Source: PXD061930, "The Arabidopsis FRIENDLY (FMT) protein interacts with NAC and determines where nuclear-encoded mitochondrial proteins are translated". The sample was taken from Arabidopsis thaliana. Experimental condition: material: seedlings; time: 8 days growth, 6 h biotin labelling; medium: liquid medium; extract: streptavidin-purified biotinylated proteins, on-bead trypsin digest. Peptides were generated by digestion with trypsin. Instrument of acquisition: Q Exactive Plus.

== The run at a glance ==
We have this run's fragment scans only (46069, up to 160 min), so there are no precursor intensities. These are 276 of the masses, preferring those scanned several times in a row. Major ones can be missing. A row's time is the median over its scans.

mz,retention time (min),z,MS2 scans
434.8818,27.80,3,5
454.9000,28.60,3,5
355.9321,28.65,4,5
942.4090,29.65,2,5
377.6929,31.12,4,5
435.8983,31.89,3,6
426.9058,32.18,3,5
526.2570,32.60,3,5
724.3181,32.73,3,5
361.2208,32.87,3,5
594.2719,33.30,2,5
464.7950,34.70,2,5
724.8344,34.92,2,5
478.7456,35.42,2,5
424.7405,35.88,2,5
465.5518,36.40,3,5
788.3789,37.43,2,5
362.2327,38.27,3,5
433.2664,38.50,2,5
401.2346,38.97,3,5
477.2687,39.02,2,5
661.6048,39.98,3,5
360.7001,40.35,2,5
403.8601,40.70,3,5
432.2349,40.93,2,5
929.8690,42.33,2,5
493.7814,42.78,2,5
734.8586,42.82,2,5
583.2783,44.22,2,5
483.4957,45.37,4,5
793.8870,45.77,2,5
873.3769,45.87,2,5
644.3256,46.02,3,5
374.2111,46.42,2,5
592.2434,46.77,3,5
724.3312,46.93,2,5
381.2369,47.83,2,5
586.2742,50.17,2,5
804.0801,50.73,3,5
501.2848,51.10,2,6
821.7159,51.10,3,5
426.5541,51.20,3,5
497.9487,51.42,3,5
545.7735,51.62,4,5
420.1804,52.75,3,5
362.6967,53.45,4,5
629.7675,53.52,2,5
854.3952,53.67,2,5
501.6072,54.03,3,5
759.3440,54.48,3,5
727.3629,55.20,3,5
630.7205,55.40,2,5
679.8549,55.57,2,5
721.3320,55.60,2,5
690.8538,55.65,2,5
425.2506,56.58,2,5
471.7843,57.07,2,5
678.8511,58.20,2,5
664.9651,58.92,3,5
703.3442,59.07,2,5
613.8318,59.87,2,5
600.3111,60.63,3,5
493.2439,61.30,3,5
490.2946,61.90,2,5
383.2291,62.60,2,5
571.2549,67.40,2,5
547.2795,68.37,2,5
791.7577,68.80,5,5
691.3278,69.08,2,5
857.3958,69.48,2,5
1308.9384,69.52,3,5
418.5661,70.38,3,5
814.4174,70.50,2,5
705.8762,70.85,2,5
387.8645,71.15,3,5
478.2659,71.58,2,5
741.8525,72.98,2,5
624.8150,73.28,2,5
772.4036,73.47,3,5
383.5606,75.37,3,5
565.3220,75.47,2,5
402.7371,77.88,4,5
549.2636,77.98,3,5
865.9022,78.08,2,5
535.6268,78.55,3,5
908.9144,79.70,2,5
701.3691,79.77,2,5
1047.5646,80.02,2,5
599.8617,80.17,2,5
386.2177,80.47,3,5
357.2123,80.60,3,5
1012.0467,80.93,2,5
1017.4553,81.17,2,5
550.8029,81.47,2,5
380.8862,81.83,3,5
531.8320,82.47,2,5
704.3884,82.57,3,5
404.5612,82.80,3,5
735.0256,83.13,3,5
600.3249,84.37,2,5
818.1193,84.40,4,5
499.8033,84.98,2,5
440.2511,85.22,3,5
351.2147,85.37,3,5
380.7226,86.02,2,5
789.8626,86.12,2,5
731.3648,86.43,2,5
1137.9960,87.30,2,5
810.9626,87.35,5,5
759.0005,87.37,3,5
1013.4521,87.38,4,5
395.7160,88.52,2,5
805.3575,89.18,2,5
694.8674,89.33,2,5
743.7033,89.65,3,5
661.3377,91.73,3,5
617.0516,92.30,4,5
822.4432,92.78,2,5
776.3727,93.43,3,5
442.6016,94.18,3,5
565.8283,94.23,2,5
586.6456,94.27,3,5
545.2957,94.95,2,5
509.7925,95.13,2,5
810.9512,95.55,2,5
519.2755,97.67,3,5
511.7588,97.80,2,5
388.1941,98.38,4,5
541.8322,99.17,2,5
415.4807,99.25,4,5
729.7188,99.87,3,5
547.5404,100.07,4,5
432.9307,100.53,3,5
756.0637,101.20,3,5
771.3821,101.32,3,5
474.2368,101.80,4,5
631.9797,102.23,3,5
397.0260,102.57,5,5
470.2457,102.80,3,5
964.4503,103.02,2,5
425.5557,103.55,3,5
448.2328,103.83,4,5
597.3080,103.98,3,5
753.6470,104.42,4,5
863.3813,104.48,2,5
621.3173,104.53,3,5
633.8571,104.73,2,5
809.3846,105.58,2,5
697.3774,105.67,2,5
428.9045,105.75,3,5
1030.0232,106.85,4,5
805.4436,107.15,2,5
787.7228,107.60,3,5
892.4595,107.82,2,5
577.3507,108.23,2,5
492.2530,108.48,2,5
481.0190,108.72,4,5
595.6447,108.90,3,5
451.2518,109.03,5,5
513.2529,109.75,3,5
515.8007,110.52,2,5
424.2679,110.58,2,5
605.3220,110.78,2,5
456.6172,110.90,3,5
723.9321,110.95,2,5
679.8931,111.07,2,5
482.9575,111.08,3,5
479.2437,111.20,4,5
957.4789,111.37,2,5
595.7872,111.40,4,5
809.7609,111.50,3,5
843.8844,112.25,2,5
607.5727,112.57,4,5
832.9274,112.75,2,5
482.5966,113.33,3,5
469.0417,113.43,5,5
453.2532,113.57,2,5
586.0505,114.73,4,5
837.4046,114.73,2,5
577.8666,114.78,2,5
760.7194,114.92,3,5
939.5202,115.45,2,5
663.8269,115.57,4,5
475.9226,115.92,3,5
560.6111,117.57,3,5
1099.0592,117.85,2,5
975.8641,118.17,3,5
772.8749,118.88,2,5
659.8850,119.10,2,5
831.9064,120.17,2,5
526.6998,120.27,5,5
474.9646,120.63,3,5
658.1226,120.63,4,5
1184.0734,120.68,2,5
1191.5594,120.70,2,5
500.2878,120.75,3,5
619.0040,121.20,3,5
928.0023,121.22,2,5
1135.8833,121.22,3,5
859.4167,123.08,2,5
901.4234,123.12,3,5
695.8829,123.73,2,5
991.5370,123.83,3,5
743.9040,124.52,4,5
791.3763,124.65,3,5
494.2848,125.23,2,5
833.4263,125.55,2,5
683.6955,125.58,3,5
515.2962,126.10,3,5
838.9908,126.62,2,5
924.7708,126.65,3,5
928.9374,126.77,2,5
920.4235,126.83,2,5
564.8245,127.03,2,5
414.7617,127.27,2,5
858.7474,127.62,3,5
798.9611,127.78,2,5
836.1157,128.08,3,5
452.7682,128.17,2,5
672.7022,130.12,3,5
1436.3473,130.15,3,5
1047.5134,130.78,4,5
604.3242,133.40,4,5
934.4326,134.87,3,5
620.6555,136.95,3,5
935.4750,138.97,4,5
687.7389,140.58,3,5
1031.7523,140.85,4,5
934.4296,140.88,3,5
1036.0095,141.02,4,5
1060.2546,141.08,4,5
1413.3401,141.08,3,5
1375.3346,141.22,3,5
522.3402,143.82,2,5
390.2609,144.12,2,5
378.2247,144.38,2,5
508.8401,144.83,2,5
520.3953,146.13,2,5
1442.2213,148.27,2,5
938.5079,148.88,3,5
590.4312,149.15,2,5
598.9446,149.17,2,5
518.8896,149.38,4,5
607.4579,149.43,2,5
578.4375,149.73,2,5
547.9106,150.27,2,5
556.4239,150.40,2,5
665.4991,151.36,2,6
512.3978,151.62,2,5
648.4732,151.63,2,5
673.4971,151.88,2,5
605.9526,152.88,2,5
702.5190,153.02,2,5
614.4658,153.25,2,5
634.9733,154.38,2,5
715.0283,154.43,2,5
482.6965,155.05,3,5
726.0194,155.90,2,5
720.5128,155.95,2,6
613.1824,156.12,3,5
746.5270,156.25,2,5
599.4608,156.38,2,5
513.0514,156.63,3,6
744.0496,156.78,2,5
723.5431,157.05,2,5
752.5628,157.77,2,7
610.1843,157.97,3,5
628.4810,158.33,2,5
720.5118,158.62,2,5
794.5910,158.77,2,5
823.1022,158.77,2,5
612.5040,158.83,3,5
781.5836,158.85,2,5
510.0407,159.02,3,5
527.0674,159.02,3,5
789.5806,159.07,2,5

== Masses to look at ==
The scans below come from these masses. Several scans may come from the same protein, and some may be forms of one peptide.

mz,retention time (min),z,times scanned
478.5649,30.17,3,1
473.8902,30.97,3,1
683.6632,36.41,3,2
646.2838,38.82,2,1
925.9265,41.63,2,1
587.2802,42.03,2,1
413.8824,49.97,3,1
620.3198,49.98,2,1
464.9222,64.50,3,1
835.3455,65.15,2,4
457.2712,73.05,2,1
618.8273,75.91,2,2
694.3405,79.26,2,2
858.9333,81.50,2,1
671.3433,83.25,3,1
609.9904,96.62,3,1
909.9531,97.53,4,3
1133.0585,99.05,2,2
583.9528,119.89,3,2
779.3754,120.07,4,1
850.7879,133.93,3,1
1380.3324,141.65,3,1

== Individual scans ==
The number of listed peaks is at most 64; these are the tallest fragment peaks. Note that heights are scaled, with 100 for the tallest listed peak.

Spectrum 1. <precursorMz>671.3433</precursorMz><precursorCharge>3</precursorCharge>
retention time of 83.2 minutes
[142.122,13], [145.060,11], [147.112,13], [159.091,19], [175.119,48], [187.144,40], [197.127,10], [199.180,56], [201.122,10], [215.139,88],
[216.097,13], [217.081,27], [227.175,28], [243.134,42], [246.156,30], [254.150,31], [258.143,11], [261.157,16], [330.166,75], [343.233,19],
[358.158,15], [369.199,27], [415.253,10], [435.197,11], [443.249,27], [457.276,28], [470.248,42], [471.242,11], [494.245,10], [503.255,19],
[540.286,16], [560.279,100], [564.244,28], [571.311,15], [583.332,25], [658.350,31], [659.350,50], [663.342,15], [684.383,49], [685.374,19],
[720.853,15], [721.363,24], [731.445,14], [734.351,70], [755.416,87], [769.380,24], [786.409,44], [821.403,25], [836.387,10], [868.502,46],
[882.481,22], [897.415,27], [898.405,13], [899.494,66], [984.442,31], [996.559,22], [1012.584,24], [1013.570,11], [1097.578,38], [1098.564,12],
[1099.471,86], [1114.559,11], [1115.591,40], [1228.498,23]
Peaks accounted for: 175.119 y1, 187.144 a2, 197.127 b2-H2O, 215.139 b2, 254.150 b3-H2O, 258.143 int(TGV), 369.199 y3, 470.248 y4, 583.332 y5, 684.383 y6, 755.416 y7, 821.403 y16 2+, 868.502 y8, 996.559 y9
Peptide call: ITGVSNN[+0.9840]GGSQQLATLTGHR, highly likely

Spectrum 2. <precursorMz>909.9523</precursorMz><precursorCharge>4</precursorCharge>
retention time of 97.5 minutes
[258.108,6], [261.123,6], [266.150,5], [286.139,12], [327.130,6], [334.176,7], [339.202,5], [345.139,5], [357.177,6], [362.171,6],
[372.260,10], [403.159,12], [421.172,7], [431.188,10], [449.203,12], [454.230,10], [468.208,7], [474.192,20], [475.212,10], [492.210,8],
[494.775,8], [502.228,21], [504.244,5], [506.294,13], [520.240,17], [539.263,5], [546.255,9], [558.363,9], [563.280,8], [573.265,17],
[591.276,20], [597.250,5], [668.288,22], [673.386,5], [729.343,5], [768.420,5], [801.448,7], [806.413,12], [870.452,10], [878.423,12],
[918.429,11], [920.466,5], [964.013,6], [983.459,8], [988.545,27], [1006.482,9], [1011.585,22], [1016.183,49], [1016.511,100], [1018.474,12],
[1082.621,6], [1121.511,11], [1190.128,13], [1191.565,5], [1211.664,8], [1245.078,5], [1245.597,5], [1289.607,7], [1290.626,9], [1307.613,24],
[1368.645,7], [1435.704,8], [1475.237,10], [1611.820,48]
Peaks accounted for: 258.108 int(DAA), 266.150 int(APP), 286.139 int(VDA), 334.176 b3, 339.202 int(PIQ), 357.177 int(IQD), 362.171 int(FVD), 372.260 y3, 431.188 b4-H2O, 449.203 b4, 454.230 int(PIQD), 468.208 int(PPASD), 502.228 b5-H2O, 506.294 y9 2+, 520.240 b5, 558.363 y5, 563.280 a6, 573.265 b6-H2O, 591.276 b6, 597.250 int(PPASDE), 673.386 y6, 801.448 y7, 806.413 y15 2+, 870.452 y16 2+, 1011.585 y9, 1016.183 y29 3+, 1016.511 y29 3+ isotope, 1082.621 y10, 1190.128 y22 2+, 1211.664 y11, 1475.237 y28 2+, 1611.820 y15
Peptide call: SFVDAAPPASDEAPIQDSVKPTSDEAPIQDSVKPK, highly likely

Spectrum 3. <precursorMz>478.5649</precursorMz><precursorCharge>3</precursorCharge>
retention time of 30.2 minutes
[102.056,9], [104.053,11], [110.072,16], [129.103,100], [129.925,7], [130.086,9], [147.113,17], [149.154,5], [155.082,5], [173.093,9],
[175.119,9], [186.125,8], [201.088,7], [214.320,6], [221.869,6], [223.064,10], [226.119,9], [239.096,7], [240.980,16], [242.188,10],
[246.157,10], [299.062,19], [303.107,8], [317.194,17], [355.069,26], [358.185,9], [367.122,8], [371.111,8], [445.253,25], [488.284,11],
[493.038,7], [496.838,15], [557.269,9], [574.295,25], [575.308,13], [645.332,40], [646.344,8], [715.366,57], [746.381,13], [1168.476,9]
Peaks accounted for: 102.056 imm(E), 104.053 imm(M), 175.119 y1, 186.125 b2, 246.157 y2, 317.194 y3, 445.253 y4, 557.269 b6, 574.295 y5, 645.332 y6, 746.381 y7
Peptide call: GKEAGNMTAEQAAR, almost certain

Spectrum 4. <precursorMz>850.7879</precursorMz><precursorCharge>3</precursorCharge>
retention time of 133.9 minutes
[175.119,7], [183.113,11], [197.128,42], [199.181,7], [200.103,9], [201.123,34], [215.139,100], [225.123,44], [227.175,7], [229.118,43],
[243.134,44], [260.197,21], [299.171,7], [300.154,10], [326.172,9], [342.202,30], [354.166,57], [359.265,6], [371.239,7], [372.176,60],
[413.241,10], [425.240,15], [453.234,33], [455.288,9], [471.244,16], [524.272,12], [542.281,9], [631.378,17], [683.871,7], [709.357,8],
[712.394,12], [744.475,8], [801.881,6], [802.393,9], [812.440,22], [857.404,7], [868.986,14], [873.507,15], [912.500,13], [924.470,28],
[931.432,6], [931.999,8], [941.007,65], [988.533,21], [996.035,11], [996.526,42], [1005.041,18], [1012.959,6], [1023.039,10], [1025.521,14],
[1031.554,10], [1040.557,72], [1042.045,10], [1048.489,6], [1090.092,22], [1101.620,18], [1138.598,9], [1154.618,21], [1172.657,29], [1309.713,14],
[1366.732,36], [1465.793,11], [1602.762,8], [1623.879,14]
Peaks accounted for: 183.113 int(SL-H2O), 200.103 int(AQ), 201.123 int(SL), 215.139 a2, 225.123 b2-H2O, 229.118 int(EV), 243.134 b2, 260.197 y2, 299.171 int(VAQ), 300.154 int(EVA), 342.202 int(IEV), 354.166 b3-H2O, 359.265 y3, 372.176 b3, 413.241 int(IEVA), 453.234 b4-H2O, 471.244 b4, 524.272 b5-H2O, 542.281 b5, 631.378 y6, 683.871 y13 2+, 709.357 b7-H2O, 744.475 y7, 812.440 y16 2+, 868.986 y17 2+, 873.507 y8, 912.500 y18 2+, 931.999 y19-H2O 2+, 941.007 y19 2+, 988.533 y9, 996.035 y20-H2O 2+, 996.526 y20-NH3 2+, 1005.041 y20 2+, 1031.554 y21-H2O 2+, 1040.557 y21 2+, 1090.092 y22 2+, 1101.620 y10, 1154.618 y23 2+, 1172.657 y11, 1309.713 y12, 1366.732 y13, 1465.793 y14, 1623.879 y16
Peptide call: EIEVAQGSLGTVGHAIDELGNTVLK, almost certain

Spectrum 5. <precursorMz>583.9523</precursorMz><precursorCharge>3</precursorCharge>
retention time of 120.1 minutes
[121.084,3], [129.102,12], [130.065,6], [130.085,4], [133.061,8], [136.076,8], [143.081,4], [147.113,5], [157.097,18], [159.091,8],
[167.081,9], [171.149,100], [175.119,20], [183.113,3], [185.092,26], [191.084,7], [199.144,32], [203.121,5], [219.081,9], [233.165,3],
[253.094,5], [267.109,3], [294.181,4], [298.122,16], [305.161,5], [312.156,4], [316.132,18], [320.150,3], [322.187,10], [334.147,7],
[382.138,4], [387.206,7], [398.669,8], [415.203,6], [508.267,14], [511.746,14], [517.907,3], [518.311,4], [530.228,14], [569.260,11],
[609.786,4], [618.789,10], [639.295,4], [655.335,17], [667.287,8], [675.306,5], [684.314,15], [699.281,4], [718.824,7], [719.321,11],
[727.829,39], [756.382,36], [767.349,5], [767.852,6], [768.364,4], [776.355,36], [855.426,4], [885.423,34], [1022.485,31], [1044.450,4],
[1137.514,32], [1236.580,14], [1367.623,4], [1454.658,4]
Peaks accounted for: 157.097 int(PS-CO), 159.091 imm(W), 167.081 int(PS-H2O), 171.149 a2, 175.119 y1, 185.092 int(PS), 191.084 int(SM-CO), 199.144 b2, 219.081 int(SM), 253.094 int(DH), 267.109 int(HE), 298.122 int(PSM-H2O), 305.161 y2-NH3, 316.132 int(PSM), 322.187 y2, 382.138 int(DHE), 415.203 int(VPSM), 508.267 y3, 511.746 y7 2+, 517.907 y12 3+, 530.228 int(PSMVD), 569.260 y8 2+, 609.786 y9-H2O 2+, 618.789 y9 2+, 655.335 y4, 667.287 int(PSMVDH), 675.306 y10-H2O 2+, 684.314 y10 2+, 718.824 y11-H2O 2+, 719.321 y11-NH3 2+, 727.829 y11 2+, 756.382 y5, 767.349 y12-H2O 2+, 767.852 y12-H2O 2+ isotope, 776.355 y12 2+, 885.423 y6, 1022.485 y7, 1137.514 y8, 1236.580 y9, 1367.623 y10, 1454.658 y11
Peptide call: VVPSMVDHETFWFR, almost certain

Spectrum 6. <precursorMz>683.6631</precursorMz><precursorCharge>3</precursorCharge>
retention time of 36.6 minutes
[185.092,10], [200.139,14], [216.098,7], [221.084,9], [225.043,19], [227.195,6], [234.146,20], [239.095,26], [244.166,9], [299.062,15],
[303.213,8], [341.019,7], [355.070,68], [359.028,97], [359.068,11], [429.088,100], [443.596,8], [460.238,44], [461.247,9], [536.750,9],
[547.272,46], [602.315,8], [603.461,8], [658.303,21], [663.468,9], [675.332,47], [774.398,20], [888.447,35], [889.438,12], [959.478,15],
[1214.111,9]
Peaks accounted for: 200.139 b2, 234.146 y2, 460.238 y4, 536.750 b11-H2O 2+, 547.272 y5, 602.315 b6, 658.303 y6-NH3, 675.332 y6, 774.398 y7, 888.447 y8, 959.478 y9
Peptide call: AKAETTASNTDANVQSPESK, highly likely

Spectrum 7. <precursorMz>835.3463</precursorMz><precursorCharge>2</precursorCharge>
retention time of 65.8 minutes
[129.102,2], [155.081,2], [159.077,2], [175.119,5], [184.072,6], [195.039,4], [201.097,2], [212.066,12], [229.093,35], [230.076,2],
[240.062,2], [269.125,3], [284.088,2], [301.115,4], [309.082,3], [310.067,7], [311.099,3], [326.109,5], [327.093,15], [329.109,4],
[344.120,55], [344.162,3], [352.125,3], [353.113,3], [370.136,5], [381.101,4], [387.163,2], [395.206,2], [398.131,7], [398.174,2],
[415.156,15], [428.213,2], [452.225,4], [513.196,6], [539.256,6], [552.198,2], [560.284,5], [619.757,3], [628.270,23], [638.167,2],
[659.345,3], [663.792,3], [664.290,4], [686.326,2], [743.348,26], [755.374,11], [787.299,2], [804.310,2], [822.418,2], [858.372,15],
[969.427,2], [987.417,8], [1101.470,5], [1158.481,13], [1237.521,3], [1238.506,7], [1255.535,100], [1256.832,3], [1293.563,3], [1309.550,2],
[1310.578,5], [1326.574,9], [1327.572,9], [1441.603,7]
Peaks accounted for: none
Peptide call: no reliable match

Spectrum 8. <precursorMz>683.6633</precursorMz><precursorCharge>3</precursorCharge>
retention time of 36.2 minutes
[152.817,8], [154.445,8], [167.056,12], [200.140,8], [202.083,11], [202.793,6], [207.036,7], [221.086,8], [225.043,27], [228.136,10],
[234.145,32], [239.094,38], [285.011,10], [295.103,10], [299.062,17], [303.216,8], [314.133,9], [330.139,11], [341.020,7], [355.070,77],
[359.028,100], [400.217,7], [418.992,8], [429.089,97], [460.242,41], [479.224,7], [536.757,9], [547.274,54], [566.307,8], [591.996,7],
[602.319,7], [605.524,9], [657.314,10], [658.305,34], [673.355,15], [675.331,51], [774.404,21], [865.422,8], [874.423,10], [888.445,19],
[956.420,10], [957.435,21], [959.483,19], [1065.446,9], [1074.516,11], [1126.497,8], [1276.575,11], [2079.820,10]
Same precursor as scan 6 and at about the same time. Shared peaks include that scan's b6, y2, y4, y5, y6, y7, y8 and y9.
Peaks accounted for: 200.140 b2, 234.145 y2, 314.133 int(SPE), 400.217 b4, 460.242 y4, 536.757 b11-H2O 2+, 547.274 y5, 602.319 b6, 657.314 y6-H2O, 658.305 y6-NH3, 673.355 b7, 675.331 y6, 774.404 y7, 874.423 b9, 888.445 y8, 959.483 y9, 1074.516 y10
Peptide call: AKAETTASNTDANVQSPESK, almost certain

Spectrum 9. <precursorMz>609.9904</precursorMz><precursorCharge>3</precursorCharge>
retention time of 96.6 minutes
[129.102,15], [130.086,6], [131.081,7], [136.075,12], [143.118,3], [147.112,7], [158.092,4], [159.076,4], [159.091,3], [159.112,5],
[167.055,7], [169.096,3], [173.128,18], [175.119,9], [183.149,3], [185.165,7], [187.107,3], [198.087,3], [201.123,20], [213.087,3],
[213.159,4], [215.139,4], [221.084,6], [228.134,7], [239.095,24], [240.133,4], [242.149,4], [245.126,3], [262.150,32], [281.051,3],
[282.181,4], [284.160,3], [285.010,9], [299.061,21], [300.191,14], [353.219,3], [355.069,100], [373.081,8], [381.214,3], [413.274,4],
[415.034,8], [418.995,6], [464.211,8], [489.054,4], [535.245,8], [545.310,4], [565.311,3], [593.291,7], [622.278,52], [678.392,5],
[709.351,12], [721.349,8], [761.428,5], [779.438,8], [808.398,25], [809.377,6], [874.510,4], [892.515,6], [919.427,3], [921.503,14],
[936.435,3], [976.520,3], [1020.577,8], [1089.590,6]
Peaks accounted for: 158.092 y1-NH3, 173.128 a2, 175.119 y1, 201.123 b2, 245.126 y2-NH3, 262.150 y2, 381.214 b7-H2O 2+, 464.211 y4, 535.245 y5, 545.310 b10-H2O 2+, 565.311 b5, 622.278 y6, 678.392 b6, 721.349 y7, 761.428 b7-H2O, 779.438 b7, 874.510 b8-H2O, 892.515 b8, 936.435 y9, 1020.577 b9
Peptide call: LSLNHLTLQSVSASDSR, almost certain
Looks chimeric with: SLVIVGEYGVGK, charge 2, m/z 610.85; its peaks: 147.112 y1, 300.191 b3, 413.274 b4, 709.351 y7, 921.503 y9

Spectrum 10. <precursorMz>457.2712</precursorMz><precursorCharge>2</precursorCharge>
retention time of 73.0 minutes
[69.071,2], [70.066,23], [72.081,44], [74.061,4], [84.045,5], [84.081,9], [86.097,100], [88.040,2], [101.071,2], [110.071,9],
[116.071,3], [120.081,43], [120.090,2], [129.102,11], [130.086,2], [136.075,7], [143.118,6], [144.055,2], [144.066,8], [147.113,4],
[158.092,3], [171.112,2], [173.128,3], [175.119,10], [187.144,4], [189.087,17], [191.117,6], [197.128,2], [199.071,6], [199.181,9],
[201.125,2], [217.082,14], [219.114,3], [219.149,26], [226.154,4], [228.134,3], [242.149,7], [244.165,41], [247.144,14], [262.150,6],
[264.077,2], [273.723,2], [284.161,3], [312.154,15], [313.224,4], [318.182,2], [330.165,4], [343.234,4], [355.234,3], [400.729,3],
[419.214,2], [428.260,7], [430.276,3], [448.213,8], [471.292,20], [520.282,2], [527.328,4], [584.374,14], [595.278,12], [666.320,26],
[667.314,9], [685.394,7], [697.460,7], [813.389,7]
Peaks accounted for: 70.066 imm(P), 72.081 imm(V), 74.061 imm(T), 84.081 imm(K-NH3), 86.097 imm(L/I), 88.040 a1, 129.102 y1-H2O, 130.086 y1-NH3, 143.118 int(IG-CO), 147.113 y1, 171.112 int(IG), 189.087 a2, 197.128 int(VP), 199.071 b2-H2O, 217.082 b2, 226.154 y2-H2O, 228.134 int(GAV), 242.149 int(IGA), 244.165 y2, 312.154 b3-H2O, 330.165 b3, 343.234 y3, 355.234 int(IIGA), 471.292 y5, 584.374 y6, 697.460 y7
Peptide call: DTIIGAVPK, almost certain

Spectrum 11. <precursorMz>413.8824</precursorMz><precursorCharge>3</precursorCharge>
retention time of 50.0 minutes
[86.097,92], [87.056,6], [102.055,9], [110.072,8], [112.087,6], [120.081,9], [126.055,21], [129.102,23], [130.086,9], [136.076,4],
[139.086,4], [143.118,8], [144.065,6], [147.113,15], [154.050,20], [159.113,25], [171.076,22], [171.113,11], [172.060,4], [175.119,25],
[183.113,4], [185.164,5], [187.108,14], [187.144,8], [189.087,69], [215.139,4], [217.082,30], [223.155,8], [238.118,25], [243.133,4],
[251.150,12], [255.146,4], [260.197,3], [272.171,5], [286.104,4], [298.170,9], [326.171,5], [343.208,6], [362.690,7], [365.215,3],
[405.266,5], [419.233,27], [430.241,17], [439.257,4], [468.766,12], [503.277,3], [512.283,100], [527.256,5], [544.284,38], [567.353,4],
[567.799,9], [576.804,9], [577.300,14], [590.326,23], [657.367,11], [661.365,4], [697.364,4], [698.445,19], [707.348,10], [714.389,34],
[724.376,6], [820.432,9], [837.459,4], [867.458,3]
Peaks accounted for: 86.097 imm(L/I), 102.055 imm(E), 112.087 imm(R-NH3), 136.076 imm(Y), 159.113 int(SV-CO), 175.119 y1, 187.108 int(SV), 189.087 a2, 215.139 int(IE-CO), 217.082 b2, 243.133 int(IE), 286.104 b3-H2O, 298.170 y4 2+, 362.690 y5 2+, 419.233 y6 2+, 468.766 y7 2+, 503.277 y8-H2O 2+, 512.283 y8 2+, 567.799 y9-H2O 2+, 576.804 y9 2+, 707.348 y5-NH3, 724.376 y5, 820.432 y6-NH3, 837.459 y6
Peptide call: SESVIETYRR, almost certain

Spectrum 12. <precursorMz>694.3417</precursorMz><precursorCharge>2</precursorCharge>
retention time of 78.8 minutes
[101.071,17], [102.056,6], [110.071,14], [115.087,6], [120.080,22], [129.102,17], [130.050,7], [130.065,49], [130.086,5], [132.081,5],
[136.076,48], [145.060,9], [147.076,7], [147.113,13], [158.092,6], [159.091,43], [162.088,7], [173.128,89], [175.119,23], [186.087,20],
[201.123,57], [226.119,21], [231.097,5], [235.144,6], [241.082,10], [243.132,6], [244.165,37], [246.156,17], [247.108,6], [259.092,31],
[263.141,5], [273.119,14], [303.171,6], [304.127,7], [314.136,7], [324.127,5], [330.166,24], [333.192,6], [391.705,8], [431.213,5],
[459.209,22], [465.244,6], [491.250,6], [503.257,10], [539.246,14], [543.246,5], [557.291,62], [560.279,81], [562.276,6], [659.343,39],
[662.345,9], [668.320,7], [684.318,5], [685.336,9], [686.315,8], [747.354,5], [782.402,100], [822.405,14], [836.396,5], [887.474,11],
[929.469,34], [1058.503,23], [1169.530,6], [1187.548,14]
Peaks accounted for: 101.071 imm(Q), 102.056 imm(E), 120.080 imm(F), 129.102 y1-H2O, 130.086 y1-NH3, 147.113 y1, 173.128 a2, 201.123 b2, 226.119 int(PQ), 231.097 int(EE-CO), 241.082 int(EE-H2O), 243.132 int(LE), 244.165 y2, 259.092 int(EE), 314.136 int(PSE), 330.166 b3, 391.705 y7 2+, 431.213 a4, 459.209 b4, 465.244 y8 2+, 539.246 int(PQPSE), 557.291 y5, 668.320 y6-NH3, 685.336 p-H2O 2+, 782.402 y7, 929.469 y8, 1058.503 y9, 1169.530 y10-H2O, 1187.548 y10
Peptide call: SLEEFPQPSEPK, almost certain

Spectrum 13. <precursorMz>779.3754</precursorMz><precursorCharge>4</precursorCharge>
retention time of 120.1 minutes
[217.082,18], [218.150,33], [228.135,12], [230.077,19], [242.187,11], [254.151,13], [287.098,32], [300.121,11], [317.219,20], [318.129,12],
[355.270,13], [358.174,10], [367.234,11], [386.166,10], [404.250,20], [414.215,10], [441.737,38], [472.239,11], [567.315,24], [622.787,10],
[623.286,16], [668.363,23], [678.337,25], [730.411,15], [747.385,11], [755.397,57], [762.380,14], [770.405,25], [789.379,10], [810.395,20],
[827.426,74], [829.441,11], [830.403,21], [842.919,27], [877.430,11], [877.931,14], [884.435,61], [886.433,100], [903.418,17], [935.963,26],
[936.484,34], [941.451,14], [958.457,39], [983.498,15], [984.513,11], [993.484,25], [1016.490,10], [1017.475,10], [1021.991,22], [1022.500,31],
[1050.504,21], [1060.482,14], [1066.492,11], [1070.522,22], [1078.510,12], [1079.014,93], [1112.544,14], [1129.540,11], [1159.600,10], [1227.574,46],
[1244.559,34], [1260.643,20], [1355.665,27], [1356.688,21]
Peaks accounted for: 217.082 int(SE), 218.150 y2, 230.077 int(ND), 242.187 b2, 287.098 int(GND), 300.121 int(SET-H2O), 317.219 y3, 318.129 int(SET), 355.270 b3, 404.250 y4, 414.215 b8 2+, 472.239 int(VKDE), 567.315 y5, 622.787 b13 2+, 668.363 y6, 678.337 y12 2+, 755.397 y7, 770.405 b7, 810.395 b8-NH3, 827.426 b8, 842.919 y15 2+, 877.430 y16-H2O 2+, 877.931 y16-NH3 2+, 884.435 y8, 886.433 y16 2+, 935.963 y17 2+, 941.451 b9-NH3, 958.457 b9, 983.498 y9, 993.484 y18 2+, 1021.991 y19 2+, 1022.500 y19 2+ isotope, 1050.504 y20 2+, 1066.492 b21 2+, 1079.014 y21 2+, 1112.544 y10, 1129.540 b12, 1227.574 y11, 1244.559 b13, 1355.665 y12
Peptide call: LKLEGNDGMGGGDVSETVKDEVESTYSVAK, almost certain

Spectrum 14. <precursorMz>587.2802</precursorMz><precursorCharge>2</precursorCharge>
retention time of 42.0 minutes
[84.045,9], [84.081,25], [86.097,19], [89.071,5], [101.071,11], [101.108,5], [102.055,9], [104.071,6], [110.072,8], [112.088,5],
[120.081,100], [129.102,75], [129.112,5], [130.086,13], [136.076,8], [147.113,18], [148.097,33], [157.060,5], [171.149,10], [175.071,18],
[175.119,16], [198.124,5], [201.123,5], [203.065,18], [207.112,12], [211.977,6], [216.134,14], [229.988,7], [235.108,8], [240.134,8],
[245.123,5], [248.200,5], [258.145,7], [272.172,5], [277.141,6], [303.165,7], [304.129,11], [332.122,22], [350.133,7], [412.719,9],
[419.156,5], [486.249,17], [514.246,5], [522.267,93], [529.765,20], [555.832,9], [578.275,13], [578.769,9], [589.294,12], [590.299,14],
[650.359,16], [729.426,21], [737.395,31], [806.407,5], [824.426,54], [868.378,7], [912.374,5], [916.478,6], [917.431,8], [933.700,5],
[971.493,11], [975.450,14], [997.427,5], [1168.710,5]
Peaks accounted for: 84.081 imm(K-NH3), 101.108 imm(K), 112.088 imm(R-NH3), 120.081 imm(F), 129.112 imm(R), 136.076 imm(Y), 175.071 a2, 175.119 y1, 198.124 int(SK-H2O), 203.065 b2, 207.112 int(SF-CO), 216.134 int(SK), 235.108 int(SF), 245.123 y2-NH3, 303.165 int(SSK), 332.122 b3-H2O, 350.133 b3, 412.719 y7 2+, 419.156 b4-H2O, 486.249 y8 2+, 522.267 y4, 529.765 y9 2+, 578.275 p-H2O 2+, 578.769 p-NH3 2+, 650.359 y5, 737.395 y6, 806.407 y7-H2O, 824.426 y7, 971.493 y8
Peptide call: DSFSSKPYSR, almost certain

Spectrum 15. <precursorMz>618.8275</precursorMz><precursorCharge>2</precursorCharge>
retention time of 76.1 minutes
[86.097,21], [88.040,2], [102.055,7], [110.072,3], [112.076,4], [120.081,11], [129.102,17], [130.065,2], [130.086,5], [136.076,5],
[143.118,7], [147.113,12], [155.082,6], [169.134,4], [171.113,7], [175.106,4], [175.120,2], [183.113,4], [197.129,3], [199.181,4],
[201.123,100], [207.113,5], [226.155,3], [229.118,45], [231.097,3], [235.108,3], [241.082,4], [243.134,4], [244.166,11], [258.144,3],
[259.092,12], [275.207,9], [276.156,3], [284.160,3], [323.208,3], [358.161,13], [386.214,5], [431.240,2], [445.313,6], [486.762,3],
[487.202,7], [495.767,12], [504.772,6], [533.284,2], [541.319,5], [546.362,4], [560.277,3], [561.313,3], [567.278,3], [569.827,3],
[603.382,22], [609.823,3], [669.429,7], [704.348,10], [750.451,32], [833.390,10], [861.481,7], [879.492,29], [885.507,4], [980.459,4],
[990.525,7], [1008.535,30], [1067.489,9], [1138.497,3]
Peaks accounted for: 86.097 imm(L/I), 88.040 a1, 102.055 imm(E), 120.081 imm(F), 129.102 y1-H2O, 130.086 y1-NH3, 143.118 int(GL-CO), 147.113 y1, 171.113 int(GL), 201.123 a2, 229.118 b2, 231.097 int(EE-CO), 241.082 int(EE-H2O), 243.134 int(LE), 259.092 int(EE), 275.207 y2, 358.161 b3, 431.240 y8-H2O 2+, 445.313 y4, 487.202 b4, 495.767 y9-H2O 2+, 504.772 y9 2+, 546.362 y5, 561.313 y10 2+, 603.382 y6, 609.823 p-H2O 2+, 750.451 y7, 861.481 y8-H2O, 879.492 y8, 990.525 y9-H2O, 1008.535 y9
Peptide call: DLEEFGTGLKK, almost certain

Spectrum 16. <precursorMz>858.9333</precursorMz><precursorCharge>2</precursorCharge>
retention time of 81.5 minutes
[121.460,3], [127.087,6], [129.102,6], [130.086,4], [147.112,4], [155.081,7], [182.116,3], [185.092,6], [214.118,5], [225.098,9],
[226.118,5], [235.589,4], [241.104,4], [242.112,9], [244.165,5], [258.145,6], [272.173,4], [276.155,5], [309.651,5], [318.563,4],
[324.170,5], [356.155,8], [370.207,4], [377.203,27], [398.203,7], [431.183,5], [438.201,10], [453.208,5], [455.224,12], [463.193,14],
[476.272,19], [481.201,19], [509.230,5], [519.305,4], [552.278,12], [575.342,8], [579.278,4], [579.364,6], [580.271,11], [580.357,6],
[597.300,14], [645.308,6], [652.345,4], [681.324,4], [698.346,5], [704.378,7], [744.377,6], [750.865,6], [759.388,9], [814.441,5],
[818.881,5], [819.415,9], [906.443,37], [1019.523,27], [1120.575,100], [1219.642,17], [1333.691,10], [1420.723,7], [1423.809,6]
Peaks accounted for: 127.087 int(GP-CO), 129.102 y1-H2O, 130.086 y1-NH3, 147.112 y1, 155.081 int(GP), 185.092 int(PS), 214.118 int(NV), 226.118 int(AGP), 242.112 int(GPS), 258.145 y2-H2O, 276.155 y2, 356.155 int(GPSN), 377.203 y3, 398.203 int(PSNV), 476.272 y4, 481.201 b6-NH3, 552.278 y10-NH3 2+, 575.342 y5, 580.271 b7-NH3, 597.300 b7, 681.324 b8-NH3, 698.346 b8, 704.378 y6, 759.388 y14 2+, 819.415 y7, 906.443 y8, 1019.523 y9, 1120.575 y10, 1219.642 y11, 1333.691 y12, 1420.723 y13
Peptide call: AAGPSNVTLSDEVVTEK, almost certain

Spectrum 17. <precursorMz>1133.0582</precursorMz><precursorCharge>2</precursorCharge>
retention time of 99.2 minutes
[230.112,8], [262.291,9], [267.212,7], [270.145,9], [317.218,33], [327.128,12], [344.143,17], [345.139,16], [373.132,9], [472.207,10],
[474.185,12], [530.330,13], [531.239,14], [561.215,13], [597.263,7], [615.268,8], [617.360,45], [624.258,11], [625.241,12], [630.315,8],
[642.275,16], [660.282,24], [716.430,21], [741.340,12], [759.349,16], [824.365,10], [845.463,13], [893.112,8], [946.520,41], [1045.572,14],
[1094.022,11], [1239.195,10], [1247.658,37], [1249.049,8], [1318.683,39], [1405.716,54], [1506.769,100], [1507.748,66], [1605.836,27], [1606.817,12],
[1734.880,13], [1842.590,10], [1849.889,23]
Peaks accounted for: 230.112 int(TQ), 270.145 b3-H2O, 317.218 y3, 327.128 int(TQD-H2O), 344.143 int(DEV), 345.139 int(TQD), 373.132 int(QDE), 474.185 int(TQDE), 530.330 y5, 531.239 b5, 617.360 y6, 642.275 b6-H2O, 660.282 b6, 716.430 y7, 741.340 b7-H2O, 759.349 b7, 845.463 y8, 946.520 y9, 1045.572 y10, 1247.658 y12, 1318.683 y13, 1405.716 y14, 1506.769 y15, 1605.836 y16, 1734.880 y17, 1849.889 y18
Peptide call: VSTQDEVTSADSVTEVSNVGLK, almost certain

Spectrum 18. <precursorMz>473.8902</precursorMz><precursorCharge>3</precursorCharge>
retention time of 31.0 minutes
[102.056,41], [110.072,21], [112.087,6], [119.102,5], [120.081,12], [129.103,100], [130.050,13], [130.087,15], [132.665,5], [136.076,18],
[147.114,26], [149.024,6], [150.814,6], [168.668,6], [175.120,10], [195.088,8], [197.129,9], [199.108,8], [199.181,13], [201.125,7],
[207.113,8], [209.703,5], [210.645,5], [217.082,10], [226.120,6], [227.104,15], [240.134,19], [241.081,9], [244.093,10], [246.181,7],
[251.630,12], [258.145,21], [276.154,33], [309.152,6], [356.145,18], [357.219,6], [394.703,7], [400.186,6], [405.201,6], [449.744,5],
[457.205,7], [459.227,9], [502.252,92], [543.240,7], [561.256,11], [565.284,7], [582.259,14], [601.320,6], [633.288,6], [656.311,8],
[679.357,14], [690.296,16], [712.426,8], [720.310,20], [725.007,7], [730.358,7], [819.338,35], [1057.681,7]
Peaks accounted for: 102.056 imm(E), 129.103 y1-H2O, 130.087 y1-NH3, 147.114 y1, 240.134 b2-H2O, 251.630 y4 2+, 258.145 b2, 276.154 y2, 356.145 int(PEE), 405.201 y3, 502.252 y4, 543.240 b5-H2O, 561.256 b5, 601.320 y5, 690.296 b6, 730.358 y6, 819.338 b7
Peptide call: KETDSEEVPEEK, almost certain

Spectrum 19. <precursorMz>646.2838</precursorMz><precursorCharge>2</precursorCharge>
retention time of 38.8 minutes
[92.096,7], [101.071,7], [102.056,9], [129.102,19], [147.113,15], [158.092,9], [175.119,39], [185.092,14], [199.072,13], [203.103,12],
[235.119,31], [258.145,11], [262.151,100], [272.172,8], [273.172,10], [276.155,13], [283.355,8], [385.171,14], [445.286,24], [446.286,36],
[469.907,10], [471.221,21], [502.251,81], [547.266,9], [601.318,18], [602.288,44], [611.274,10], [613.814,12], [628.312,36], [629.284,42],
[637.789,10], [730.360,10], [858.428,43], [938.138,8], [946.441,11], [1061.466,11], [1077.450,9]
Compared with scan 18, this peptide measures about 128.10 Da lighter. Shared peaks include scan 18's y1, y2, y4, y5 and y6.
Peaks accounted for: 102.056 a1, 129.102 y1-H2O, 147.113 y1, 203.103 a2, 258.145 y2-H2O, 276.155 y2, 502.251 y4, 601.318 y5, 730.360 y6, 946.441 y8, 1061.466 y9
Peptide call: ETDSEEVPEEK, highly likely

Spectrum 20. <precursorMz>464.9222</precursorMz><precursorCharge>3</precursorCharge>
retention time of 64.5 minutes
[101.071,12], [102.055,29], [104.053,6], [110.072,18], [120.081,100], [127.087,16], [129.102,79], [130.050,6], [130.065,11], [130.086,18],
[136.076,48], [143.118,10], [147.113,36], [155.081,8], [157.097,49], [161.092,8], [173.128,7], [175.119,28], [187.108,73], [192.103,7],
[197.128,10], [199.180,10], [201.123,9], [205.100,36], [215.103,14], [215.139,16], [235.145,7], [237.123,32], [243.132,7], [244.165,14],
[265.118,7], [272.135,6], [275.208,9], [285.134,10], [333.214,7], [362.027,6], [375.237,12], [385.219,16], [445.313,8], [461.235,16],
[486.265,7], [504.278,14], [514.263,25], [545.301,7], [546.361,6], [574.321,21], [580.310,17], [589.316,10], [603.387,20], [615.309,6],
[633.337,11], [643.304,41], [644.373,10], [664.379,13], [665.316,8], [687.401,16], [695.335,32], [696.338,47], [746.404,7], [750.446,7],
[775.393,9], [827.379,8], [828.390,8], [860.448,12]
Compared with scan 15, this peptide measures about 156.10 Da heavier. Recurring here: scan 15's y1, y2, y4, y5, y6 and y7. Moved by the same mass: scan 15's b2 to 385.219 (b3 here), b3 to 514.263 (b4 here), b4 to 643.304 (b5 here).
Peaks accounted for: 102.055 imm(E), 120.081 imm(F), 129.102 y1-H2O, 130.086 y1-NH3, 147.113 y1, 272.135 b2, 275.208 y2, 385.219 b3, 445.313 y4, 486.265 a4, 514.263 b4, 546.361 y5, 603.387 y6, 615.309 b11-NH3 2+, 643.304 b5, 750.446 y7
Peptide call: RDLEEFGTGLKK, almost certain

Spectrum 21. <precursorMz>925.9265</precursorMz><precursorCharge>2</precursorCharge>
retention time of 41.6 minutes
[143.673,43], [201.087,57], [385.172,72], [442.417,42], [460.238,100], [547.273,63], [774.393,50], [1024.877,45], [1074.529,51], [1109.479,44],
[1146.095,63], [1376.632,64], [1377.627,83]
Peaks accounted for: 201.087 b2, 385.172 b4-H2O, 460.238 y4, 547.273 y5, 774.393 y7, 1376.632 y13, 1377.627 y13 isotope
Peptide call: AETTASNTDANVQSPESK isolated at M+1, highly likely

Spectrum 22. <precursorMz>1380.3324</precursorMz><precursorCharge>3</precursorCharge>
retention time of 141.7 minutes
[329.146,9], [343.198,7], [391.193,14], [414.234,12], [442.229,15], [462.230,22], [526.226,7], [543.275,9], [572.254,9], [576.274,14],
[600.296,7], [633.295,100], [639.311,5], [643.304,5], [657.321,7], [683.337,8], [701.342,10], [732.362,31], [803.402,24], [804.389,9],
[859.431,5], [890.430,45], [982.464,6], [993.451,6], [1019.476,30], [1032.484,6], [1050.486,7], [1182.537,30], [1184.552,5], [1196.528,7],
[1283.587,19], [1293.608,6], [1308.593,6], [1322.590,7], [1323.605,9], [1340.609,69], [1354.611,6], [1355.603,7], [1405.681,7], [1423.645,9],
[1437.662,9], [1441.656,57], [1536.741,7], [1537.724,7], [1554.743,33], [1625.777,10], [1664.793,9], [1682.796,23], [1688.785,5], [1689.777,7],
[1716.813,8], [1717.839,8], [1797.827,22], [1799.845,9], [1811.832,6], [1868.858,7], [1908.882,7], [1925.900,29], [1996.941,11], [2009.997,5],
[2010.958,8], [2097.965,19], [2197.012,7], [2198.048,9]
Peaks accounted for: none
Peptide call: not identified

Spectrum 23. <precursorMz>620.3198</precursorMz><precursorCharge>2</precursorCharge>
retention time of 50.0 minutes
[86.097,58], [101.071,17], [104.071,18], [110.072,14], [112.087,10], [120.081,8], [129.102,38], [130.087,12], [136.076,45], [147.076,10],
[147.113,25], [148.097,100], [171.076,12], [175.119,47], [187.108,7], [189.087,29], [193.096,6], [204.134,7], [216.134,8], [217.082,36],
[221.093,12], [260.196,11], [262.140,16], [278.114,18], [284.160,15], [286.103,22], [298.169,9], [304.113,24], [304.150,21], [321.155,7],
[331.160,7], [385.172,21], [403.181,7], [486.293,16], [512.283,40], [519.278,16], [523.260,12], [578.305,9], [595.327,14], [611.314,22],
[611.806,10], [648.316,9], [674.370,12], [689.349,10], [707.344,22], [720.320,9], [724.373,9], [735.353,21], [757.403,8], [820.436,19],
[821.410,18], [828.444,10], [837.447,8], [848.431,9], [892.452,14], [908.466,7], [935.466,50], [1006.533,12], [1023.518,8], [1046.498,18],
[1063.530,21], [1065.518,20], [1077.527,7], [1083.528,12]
The same neutral mass as scan 11, in a different charge state and at about the same time. The peaks in common include that scan's b2, y1, y5 and y8 2+.
Peaks accounted for: 86.097 imm(L/I), 112.087 imm(R-NH3), 136.076 imm(Y), 175.119 y1, 187.108 int(SV), 189.087 a2, 217.082 b2, 286.103 b3-H2O, 304.113 b3, 385.172 b4-H2O, 403.181 b4, 512.283 y8 2+, 578.305 y4-NH3, 595.327 y4, 611.314 p-H2O 2+, 611.806 p-NH3 2+, 707.344 y5-NH3, 724.373 y5, 820.436 y6-NH3, 1006.533 y8-NH3, 1065.518 b9
Peptide call: SESVIETYRR, almost certain

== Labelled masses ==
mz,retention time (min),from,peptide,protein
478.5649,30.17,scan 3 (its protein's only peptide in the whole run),GKEAGNMTAEQAAR,hypothetical protein (A0A7G2EGW6) (rests on one peptide)
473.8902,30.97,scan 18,KETDSEEVPEEK,BSD domain-containing protein (A0A178W020)
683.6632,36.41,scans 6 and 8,AKAETTASNTDANVQSPESK,Uncharacterized protein (A0A654G1Z7)
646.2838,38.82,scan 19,ETDSEEVPEEK,BSD domain-containing protein (A0A178W020)
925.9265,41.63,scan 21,AETTASNTDANVQSPESK isolated at M+1,Uncharacterized protein (A0A654G1Z7)
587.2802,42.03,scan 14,DSFSSKPYSR,BSD domain-containing protein (A0A178W020)
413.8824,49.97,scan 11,SESVIETYRR,BSD domain-containing protein (A0A178W020)
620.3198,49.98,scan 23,SESVIETYRR,BSD domain-containing protein (A0A178W020)
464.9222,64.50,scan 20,RDLEEFGTGLKK,BSD domain-containing protein (A0A178W020)
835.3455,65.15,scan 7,not assigned,-
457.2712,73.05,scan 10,DTIIGAVPK,TRXM2
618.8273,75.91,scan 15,DLEEFGTGLKK,BSD domain-containing protein (A0A178W020)
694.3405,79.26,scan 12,SLEEFPQPSEPK,Uncharacterized protein (A0A654G1Z7)
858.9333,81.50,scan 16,AAGPSNVTLSDEVVTEK,Uncharacterized protein (A0A654G1Z7)
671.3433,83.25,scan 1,ITGVSNN[+0.9840]GGSQQLATLTGHR,SEC13B
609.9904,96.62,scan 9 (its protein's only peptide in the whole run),LSLNHLTLQSVSASDSR,PMK (rests on one peptide)
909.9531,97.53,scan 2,SFVDAAPPASDEAPIQDSVKPTSDEAPIQDSVKPK,BSD domain-containing protein (A0A178W020)
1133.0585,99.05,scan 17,VSTQDEVTSADSVTEVSNVGLK,BSD domain-containing protein (A0A178W020)
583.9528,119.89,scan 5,VVPSMVDHETFWFR,BSD domain-containing protein (A0A178W020)
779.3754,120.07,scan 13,LKLEGNDGMGGGDVSETVKDEVESTYSVAK,BSD domain-containing protein (A0A178W020)
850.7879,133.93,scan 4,EIEVAQGSLGTVGHAIDELGNTVLK,BSD domain-containing protein (A0A178W020)
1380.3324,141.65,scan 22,not assigned,-

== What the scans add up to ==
- Scans 2, 4, 5, 11, 13, 14, 15, 17, 18, 19, 20 and 23: 11 peptides of BSD domain-containing protein (At1g03350, A0A178W020). These scans cover residues 62-107, 142-151, 209-222, 277-328 and 337-383 of its 470 residues.
- Scans 6, 8, 12, 16 and 21: 4 peptides of Uncharacterized protein (AN1_LOCUS22572, A0A654G1Z7). These scans cover residues 1188-1199 and 1297-1333 of its 1349 residues.